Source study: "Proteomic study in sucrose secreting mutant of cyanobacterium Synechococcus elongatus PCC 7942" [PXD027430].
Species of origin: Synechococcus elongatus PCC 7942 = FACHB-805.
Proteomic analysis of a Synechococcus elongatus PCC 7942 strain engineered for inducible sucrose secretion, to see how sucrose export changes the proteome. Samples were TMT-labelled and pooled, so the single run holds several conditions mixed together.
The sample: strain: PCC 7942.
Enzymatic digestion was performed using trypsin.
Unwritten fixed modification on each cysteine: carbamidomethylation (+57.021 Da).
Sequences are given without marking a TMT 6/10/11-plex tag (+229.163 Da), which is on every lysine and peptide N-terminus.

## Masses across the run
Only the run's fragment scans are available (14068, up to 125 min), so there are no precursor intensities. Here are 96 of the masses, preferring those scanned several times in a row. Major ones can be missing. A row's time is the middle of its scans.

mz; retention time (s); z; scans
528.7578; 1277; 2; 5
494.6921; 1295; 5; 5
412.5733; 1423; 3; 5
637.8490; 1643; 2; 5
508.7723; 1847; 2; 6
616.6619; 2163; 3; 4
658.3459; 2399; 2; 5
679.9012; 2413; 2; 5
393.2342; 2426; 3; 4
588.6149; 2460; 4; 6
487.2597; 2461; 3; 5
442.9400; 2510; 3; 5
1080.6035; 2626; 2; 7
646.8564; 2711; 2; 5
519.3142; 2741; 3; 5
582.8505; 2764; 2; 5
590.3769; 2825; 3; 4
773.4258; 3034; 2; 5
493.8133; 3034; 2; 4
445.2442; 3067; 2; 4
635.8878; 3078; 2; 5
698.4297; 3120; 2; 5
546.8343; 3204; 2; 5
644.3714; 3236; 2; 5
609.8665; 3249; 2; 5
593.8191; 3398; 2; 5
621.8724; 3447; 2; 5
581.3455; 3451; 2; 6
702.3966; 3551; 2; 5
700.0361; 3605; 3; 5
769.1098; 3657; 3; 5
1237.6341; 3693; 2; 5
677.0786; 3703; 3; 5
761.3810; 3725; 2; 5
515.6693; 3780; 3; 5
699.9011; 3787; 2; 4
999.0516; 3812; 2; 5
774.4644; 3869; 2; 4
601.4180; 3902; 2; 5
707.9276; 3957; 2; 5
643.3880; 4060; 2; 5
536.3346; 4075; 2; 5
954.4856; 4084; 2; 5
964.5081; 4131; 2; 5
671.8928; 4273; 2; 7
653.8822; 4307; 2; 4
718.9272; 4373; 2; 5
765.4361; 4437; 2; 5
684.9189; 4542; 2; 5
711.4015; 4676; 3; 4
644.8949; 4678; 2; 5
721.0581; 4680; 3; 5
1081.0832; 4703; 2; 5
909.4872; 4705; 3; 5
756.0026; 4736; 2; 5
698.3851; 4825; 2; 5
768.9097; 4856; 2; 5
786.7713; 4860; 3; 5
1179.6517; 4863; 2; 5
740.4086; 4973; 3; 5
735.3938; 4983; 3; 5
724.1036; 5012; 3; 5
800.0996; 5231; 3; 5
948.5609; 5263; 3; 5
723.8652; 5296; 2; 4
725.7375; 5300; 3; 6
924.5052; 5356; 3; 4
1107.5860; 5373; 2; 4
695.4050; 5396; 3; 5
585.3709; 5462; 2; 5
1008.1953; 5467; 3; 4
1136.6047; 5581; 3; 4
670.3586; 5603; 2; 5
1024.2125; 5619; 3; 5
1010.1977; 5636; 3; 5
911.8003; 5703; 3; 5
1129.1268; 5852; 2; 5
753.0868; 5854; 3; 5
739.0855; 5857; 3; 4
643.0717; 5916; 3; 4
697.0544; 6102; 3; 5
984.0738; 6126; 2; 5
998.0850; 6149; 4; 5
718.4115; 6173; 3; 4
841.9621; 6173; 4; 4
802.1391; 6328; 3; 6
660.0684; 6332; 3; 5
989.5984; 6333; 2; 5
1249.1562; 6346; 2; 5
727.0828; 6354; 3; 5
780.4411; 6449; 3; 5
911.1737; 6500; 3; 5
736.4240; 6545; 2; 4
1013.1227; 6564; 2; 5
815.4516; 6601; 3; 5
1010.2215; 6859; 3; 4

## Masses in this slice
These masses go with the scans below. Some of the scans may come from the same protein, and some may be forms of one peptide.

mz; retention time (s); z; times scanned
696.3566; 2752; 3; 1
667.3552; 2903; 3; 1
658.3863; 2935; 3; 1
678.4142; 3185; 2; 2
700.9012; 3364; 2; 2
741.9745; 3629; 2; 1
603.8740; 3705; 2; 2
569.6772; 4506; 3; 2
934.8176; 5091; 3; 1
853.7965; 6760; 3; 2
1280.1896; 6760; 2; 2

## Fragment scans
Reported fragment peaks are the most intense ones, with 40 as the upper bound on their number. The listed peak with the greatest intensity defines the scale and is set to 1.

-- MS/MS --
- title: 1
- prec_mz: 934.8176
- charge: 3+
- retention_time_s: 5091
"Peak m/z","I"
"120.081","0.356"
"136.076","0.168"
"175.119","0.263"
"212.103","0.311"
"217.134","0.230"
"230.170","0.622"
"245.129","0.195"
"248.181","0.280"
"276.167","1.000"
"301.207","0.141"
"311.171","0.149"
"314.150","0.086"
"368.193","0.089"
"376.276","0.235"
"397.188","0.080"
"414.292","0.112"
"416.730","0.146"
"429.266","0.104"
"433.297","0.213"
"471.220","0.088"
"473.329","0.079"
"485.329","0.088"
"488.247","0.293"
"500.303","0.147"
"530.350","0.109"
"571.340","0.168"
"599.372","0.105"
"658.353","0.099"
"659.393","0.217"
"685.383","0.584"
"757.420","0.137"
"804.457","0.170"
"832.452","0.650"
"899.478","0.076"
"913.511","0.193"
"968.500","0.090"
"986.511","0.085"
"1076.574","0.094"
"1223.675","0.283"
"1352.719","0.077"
Identified fragments: 175.119 -> y1 +R; 276.167 -> y2 +T; 488.247 -> y4 +PD; 658.353 -> y6 +AV; 757.420 -> y7 +V; 913.511 -> y9 +GV; 1223.675 -> y12 +PNV; 1352.719 -> y13 +E; 301.207 -> b1 +A; 429.266 -> b2 +Q; 500.303 -> b3 +A; 571.340 -> b4 +A; 685.383 -> b5 +N; 832.452 -> b6 +F; 1076.574 -> b8 +PF; 471.220 -> y4-NH3; 804.457 -> a6; 212.103 -> int PN; 217.134 -> int FP-CO; 245.129 -> int FP; 311.171 -> int PNV; 368.193 -> int PNVG; 120.081 -> immonium F; 230.170 -> intact tag
Peptide: AQAANFPFCTIEPNVGVVAVPDTR (prob. 0.99)
Protein: Ribosome-binding ATPase YchF (ychF, Q31QT3)

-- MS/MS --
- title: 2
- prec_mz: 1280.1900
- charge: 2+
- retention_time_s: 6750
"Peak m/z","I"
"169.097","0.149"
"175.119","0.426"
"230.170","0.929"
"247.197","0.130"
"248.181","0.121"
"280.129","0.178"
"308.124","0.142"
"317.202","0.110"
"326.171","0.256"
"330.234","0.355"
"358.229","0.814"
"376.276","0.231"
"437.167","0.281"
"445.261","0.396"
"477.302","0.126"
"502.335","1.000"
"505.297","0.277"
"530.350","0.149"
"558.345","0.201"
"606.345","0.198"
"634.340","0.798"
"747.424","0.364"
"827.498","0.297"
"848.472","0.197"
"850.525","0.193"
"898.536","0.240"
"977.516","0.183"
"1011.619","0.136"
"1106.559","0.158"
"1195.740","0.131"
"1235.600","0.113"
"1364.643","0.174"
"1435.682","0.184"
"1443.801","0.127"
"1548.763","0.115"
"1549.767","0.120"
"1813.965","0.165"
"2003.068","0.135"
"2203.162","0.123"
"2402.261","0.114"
Identified fragments: 175.119 -> y1 +R; 502.335 -> y4 +LLT; 827.498 -> y7 +PLD; 898.536 -> y8 +A; 1011.619 -> y9 +I; 1195.740 -> y11 +AL; 358.229 -> b1 +Q; 505.297 -> b2 +F; 634.340 -> b3 +E; 747.424 -> b4 +L; 848.472 -> b5 +T; 977.516 -> b6 +E; 1106.559 -> b7 +E; 1235.600 -> b8 +E; 1364.643 -> b9 +E; 1435.682 -> b10 +A; 1548.763 -> b11 +L; 330.234 -> a1; 477.302 -> a2; 606.345 -> a3; 169.097 -> int AP; 326.171 -> int PLD; 230.170 -> intact tag; 1549.767 -> b11 M+1
Peptide: QFELTEEEEALIAPLDLLTR (prob. 0.99)
Protein: Ribosome-binding ATPase YchF (ychF, Q31QT3)

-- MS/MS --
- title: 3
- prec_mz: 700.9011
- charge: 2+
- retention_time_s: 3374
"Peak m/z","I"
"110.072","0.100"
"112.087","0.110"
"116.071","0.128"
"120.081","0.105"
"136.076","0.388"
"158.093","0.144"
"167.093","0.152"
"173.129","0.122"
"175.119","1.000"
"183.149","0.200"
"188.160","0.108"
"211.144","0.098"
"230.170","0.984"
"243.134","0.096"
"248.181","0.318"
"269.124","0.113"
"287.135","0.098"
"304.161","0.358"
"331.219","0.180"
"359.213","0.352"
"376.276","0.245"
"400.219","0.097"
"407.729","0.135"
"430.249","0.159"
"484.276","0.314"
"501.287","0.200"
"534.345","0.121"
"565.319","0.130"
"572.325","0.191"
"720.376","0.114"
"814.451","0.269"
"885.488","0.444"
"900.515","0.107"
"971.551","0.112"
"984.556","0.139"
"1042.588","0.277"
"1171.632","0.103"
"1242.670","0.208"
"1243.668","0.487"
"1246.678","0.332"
Identified fragments: 175.119 -> y1 +R; 304.161 -> y2 +E; 900.515 -> y8; 971.551 -> y9 +A; 1042.588 -> y10 +A; 359.213 -> b1 +E; 430.249 -> b2 +A; 501.287 -> b3 +A; 572.325 -> b4 +A; 814.451 -> b6 +EL; 885.488 -> b7 +A; 984.556 -> b8 +V; 158.093 -> y1-NH3; 287.135 -> y2-NH3; 400.219 -> y3-NH3; 331.219 -> a1; 243.134 -> int EL; 112.087 -> immonium R-NH3; 230.170 -> intact tag
Peptide: EAAAELAVLER (prob. 0.99)
Protein: Ribosome-binding ATPase YchF (ychF, Q31QT3)

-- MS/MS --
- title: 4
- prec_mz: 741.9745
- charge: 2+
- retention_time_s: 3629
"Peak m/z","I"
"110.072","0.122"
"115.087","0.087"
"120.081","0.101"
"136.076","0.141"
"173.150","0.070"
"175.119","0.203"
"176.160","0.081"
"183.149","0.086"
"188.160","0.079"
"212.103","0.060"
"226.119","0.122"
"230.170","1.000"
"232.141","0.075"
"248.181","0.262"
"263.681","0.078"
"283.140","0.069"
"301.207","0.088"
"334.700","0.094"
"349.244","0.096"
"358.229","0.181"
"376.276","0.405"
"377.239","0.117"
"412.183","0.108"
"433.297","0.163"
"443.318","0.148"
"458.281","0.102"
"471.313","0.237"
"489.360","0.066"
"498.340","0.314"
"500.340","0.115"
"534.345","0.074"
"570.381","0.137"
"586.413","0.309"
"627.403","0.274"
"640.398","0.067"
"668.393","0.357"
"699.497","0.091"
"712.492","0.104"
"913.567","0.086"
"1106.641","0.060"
Identified fragments: 376.276 -> y1 +K; 433.297 -> y2 +G; 913.567 -> y7; 301.207 -> b1 +A; 358.229 -> b2 +G; 471.313 -> b3 +I; 570.381 -> b4 +V; 627.403 -> b5 +G; 443.318 -> a3; 230.170 -> intact tag
Peptide: AGIVGLPNVGK (prob. 0.99)
Protein: Ribosome-binding ATPase YchF (ychF, Q31QT3)

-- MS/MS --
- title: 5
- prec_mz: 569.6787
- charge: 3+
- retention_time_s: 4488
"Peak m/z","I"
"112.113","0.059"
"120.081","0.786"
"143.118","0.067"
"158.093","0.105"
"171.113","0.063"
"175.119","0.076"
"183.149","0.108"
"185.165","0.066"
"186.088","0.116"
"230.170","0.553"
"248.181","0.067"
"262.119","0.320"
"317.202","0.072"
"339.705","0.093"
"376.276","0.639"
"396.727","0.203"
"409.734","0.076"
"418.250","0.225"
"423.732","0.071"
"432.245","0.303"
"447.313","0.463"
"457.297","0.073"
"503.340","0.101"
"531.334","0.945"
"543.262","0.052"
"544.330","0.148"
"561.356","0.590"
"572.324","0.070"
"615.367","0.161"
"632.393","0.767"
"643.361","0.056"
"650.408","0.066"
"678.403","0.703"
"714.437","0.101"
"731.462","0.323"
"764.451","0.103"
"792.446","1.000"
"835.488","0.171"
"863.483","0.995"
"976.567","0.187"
Identified fragments: 376.276 -> y1 +K; 447.313 -> y2 +A; 561.356 -> y3 +N; 632.393 -> y4 +A; 731.462 -> y5 +V; 317.202 -> b1 +S; 418.250 -> b2 +T; 531.334 -> b3 +L; 678.403 -> b4 +F; 792.446 -> b5 +N; 863.483 -> b6 +A; 976.567 -> b7 +L; 544.330 -> y3-NH3; 615.367 -> y4-NH3; 714.437 -> y5-NH3; 503.340 -> a3; 650.408 -> a4; 764.451 -> a5; 835.488 -> a6; 143.118 -> int VA-CO; 158.093 -> int NA-CO; 171.113 -> int VA; 186.088 -> int NA; 262.119 -> int FN; 120.081 -> immonium F; 230.170 -> intact tag
Peptide: STLFNALVANAK (prob. 0.99)
Protein: Ribosome-binding ATPase YchF (ychF, Q31QT3)

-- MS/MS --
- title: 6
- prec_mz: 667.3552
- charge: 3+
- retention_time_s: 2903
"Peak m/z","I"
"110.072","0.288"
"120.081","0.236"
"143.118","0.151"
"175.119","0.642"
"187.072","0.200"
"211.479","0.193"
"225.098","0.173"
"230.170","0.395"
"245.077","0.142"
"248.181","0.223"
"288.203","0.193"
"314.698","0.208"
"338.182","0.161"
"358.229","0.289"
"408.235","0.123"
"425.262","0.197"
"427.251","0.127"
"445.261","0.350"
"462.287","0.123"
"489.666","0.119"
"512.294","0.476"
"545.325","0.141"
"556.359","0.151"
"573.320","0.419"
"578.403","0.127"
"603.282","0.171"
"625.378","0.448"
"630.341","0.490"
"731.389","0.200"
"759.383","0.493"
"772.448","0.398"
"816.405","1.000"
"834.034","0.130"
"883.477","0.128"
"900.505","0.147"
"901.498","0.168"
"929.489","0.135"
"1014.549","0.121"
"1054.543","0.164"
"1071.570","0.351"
Identified fragments: 175.119 -> y1 +R; 288.203 -> y2 +I; 425.262 -> y3 +H; 512.294 -> y4 +S; 625.378 -> y5 +L; 772.448 -> y6 +F; 900.505 -> y7 +Q; 1014.549 -> y8 +N; 1071.570 -> y9 +G; 358.229 -> b2 +GA; 445.261 -> b3 +S; 573.320 -> b4 +Q; 630.341 -> b5 +G; 759.383 -> b6 +E; 816.405 -> b7 +G; 929.489 -> b8 +L; 408.235 -> y3-NH3; 883.477 -> y7-NH3; 1054.543 -> y9-NH3; 427.251 -> b3-H2O; 545.325 -> a4; 731.389 -> a6; 901.498 -> a8; 187.072 -> int GE; 225.098 -> int SH; 338.182 -> int LSH; 110.072 -> immonium H; 120.081 -> immonium F; 230.170 -> intact tag
Peptide: GASQGEGLGNQFLSHIR (prob. 0.99)
Protein: Ribosome-binding ATPase YchF (ychF, Q31QT3)

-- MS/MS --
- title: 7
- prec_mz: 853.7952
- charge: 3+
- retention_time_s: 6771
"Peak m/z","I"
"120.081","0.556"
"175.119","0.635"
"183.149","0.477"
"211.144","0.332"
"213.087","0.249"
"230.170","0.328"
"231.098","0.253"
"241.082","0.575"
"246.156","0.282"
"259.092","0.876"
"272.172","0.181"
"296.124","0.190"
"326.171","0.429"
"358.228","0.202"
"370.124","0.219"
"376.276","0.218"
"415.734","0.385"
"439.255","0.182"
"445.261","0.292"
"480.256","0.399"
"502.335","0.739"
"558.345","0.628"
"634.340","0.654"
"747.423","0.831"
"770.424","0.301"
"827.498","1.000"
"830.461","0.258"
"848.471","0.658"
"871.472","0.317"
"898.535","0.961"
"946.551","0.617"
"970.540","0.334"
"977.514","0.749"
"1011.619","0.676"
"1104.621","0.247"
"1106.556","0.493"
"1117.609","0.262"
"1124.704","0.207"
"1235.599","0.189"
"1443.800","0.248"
Same neutral mass as scan 2, at another charge and at about the same time. Shared peaks include that scan's b6, b7, b8, y1, y4, y7, y8 and y9.
Identified fragments: 175.119 -> y1 +R; 502.335 -> y4 +LLT; 827.498 -> y7 +PLD; 898.535 -> y8 +A; 1011.619 -> y9 +I; 1124.704 -> y10 +L; 358.228 -> b1 +Q; 634.340 -> b3 +FE; 747.423 -> b4 +L; 848.471 -> b5 +T; 977.514 -> b6 +E; 1106.556 -> b7 +E; 1235.599 -> b8 +E; 830.461 -> b5-H2O; 183.149 -> int PL-CO; 211.144 -> int PL; 213.087 -> int TE-H2O; 231.098 -> int TE; 241.082 -> int EE-H2O; 259.092 -> int EE; 326.171 -> int PLD; 439.255 -> int PLDL; 120.081 -> immonium F; 230.170 -> intact tag
Peptide: QFELTEEEEALIAPLDLLTR (prob. 0.99)
Protein: Ribosome-binding ATPase YchF (ychF, Q31QT3)

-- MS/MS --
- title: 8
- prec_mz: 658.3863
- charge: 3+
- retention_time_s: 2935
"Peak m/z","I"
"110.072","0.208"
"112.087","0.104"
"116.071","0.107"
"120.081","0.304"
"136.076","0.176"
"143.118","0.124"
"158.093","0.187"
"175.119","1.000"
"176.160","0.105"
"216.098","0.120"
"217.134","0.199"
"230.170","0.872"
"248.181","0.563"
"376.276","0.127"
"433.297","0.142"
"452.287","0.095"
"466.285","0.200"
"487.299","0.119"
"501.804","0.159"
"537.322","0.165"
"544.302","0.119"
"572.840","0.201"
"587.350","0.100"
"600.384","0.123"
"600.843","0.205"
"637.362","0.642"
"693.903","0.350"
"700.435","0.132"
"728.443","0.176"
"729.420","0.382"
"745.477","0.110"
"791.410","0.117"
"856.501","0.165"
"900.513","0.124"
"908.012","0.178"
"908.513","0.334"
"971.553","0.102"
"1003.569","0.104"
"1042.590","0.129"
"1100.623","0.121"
Relative to scan 3, the neutral mass is about 572.35 Da heavier. Recurring here: that scan's y1, y8, y9 and y10.
Identified fragments: 175.119 -> y1 +R; 587.350 -> y5; 700.435 -> y6 +L; 900.513 -> y8 +AE; 971.553 -> y9 +A; 1042.590 -> y10 +A; 466.285 -> b4 2+; 501.804 -> b5 2+ +A; 537.322 -> b6 2+ +A; 572.840 -> b7 2+ +A; 637.362 -> b8 2+ +E; 693.903 -> b9 2+ +L; 729.420 -> b10 2+ +A; 158.093 -> y1-NH3; 112.087 -> immonium R-NH3; 230.170 -> intact tag
Peptide: TNKEAAAELAVLER (prob. 0.99)
Protein: Ribosome-binding ATPase YchF (ychF, Q31QT3)

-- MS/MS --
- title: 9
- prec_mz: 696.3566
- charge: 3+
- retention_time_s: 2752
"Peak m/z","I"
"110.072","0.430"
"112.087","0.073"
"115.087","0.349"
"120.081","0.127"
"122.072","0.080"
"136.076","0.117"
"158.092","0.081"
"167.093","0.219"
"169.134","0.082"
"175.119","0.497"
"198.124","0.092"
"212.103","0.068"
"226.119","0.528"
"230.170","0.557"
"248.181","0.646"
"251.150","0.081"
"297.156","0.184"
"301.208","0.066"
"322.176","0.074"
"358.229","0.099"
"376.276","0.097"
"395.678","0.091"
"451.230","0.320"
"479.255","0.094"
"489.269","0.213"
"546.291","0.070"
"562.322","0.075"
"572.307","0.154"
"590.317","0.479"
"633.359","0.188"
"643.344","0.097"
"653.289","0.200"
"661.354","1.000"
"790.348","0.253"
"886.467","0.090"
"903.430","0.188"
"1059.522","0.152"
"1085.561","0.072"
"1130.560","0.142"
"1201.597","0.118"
Identified fragments: 175.119 -> y1 +R; 451.230 -> y3 +FE; 226.119 -> y3 2+; 653.289 -> y5 +SD; 790.348 -> y6 +H; 395.678 -> y6 2+; 903.430 -> y7 +I; 1059.522 -> y9 +GV; 1130.560 -> y10 +A; 1201.597 -> y11 +A; 301.208 -> b1 +A; 358.229 -> b2 +G; 489.269 -> b3 +M; 590.317 -> b4 +T; 661.354 -> b5 +A; 886.467 -> b7 +PQ; 1085.561 -> b10 +AAG; 158.092 -> y1-NH3; 572.307 -> b4-H2O; 643.344 -> b5-H2O; 562.322 -> a4; 633.359 -> a5; 251.150 -> int IH; 297.156 -> int APQ; 110.072 -> immonium H; 112.087 -> immonium R-NH3; 120.081 -> immonium F; 230.170 -> intact tag
Peptide: AGMTAPQAAGVIHSDFER (prob. 0.99)
Protein: Ribosome-binding ATPase YchF (ychF, Q31QT3)

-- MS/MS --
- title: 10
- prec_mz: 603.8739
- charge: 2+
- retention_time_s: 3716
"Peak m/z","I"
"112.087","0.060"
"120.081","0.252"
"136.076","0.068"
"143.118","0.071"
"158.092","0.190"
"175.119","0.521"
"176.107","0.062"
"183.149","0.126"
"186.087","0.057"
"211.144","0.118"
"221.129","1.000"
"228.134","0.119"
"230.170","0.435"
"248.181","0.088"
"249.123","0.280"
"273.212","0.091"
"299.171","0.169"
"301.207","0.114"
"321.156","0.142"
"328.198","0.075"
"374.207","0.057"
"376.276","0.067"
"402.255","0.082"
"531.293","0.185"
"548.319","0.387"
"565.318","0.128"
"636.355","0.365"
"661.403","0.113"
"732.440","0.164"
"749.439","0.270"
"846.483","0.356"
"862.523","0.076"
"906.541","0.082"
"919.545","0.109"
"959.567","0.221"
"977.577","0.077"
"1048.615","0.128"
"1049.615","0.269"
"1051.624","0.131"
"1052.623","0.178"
Identified fragments: 175.119 -> y1 +R; 906.541 -> y8; 301.207 -> b1 +A; 402.255 -> b2 +T; 565.318 -> b3 +Y; 636.355 -> b4 +A; 749.439 -> b5 +L; 862.523 -> b6 +L; 919.545 -> b7 +G; 158.092 -> y1-NH3; 328.198 -> y3-NH3; 273.212 -> a1; 112.087 -> immonium R-NH3; 136.076 -> immonium Y; 230.170 -> intact tag
Peptide: ATYALLGLR (prob. 0.99)
Protein: Ribosome-binding ATPase YchF (ychF, Q31QT3)

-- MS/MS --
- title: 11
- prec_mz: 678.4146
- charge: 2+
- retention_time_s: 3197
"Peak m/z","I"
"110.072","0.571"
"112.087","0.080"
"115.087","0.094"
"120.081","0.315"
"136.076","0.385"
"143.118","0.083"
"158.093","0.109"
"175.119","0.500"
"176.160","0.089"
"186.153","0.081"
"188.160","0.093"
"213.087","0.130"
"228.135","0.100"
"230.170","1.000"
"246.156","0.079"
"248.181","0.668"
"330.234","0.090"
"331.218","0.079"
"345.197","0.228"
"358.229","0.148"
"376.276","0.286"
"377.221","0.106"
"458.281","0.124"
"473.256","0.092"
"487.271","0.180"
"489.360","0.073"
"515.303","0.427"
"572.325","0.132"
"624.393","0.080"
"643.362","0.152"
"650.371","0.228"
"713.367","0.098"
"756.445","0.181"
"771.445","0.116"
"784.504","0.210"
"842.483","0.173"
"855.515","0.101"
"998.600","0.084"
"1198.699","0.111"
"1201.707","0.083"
Identified fragments: 175.119 -> y1 +R; 784.504 -> y7; 998.600 -> y9 +VD; 358.229 -> b1 +Q; 572.325 -> b3 +VD; 643.362 -> b4 +A; 756.445 -> b5 +I; 855.515 -> b6 +V; 158.093 -> y1-NH3; 330.234 -> a1; 112.087 -> immonium R-NH3; 230.170 -> intact tag
Peptide: QVDAIVQVVR (prob. 0.99)
Protein: Ribosome-binding ATPase YchF (ychF, Q31QT3)

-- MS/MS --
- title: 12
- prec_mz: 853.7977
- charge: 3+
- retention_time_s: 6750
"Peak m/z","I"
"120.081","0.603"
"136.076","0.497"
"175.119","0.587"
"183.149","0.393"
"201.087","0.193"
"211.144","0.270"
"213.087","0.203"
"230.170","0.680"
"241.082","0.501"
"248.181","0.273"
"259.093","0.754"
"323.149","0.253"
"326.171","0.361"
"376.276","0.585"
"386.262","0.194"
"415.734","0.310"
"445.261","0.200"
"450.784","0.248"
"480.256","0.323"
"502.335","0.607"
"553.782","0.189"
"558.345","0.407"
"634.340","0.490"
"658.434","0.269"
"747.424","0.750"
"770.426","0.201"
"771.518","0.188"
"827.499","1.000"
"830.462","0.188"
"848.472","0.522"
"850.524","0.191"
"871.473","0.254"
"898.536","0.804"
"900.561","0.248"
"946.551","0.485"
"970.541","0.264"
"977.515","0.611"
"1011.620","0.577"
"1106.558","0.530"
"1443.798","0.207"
The same neutral mass as scan 2, at another charge and at about the same time. Recurring here: that scan's b5, b6, b7, y1, y4, y7, y8 and y9.
Identified fragments: 175.119 -> y1 +R; 502.335 -> y4 +LLT; 827.499 -> y7 +PLD; 898.536 -> y8 +A; 1011.620 -> y9 +I; 634.340 -> b3 +QFE; 747.424 -> b4 +L; 848.472 -> b5 +T; 977.515 -> b6 +E; 1106.558 -> b7 +E; 830.462 -> b5-H2O; 183.149 -> int PL-CO; 201.087 -> int EA; 211.144 -> int PL; 241.082 -> int EE-H2O; 259.093 -> int EE; 326.171 -> int PLD; 120.081 -> immonium F; 230.170 -> intact tag
Peptide: QFELTEEEEALIAPLDLLTR (prob. 0.99)
Protein: Ribosome-binding ATPase YchF (ychF, Q31QT3)

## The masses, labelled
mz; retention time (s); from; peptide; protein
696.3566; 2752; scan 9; AGMTAPQAAGVIHSDFER; ychF
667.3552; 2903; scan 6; GASQGEGLGNQFLSHIR; ychF
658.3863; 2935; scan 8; TNKEAAAELAVLER; ychF
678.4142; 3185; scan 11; QVDAIVQVVR; ychF
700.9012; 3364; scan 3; EAAAELAVLER; ychF
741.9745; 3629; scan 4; AGIVGLPNVGK; ychF
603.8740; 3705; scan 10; ATYALLGLR; ychF
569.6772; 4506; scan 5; STLFNALVANAK; ychF
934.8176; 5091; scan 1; AQAANFPFCTIEPNVGVVAVPDTR; ychF
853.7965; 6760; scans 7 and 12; QFELTEEEEALIAPLDLLTR; ychF
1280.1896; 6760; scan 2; QFELTEEEEALIAPLDLLTR; ychF

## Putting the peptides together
- Scans 1, 2, 3, 4, 5, 6, 7, 8, 9, 10, 11 and 12: 10 peptides of Ribosome-binding ATPase YchF (ychF, Q31QT3). These scans cover residues 4-50, 79-105, 153-166, 179-198, 272-280 and 297-314 of its 363 residues.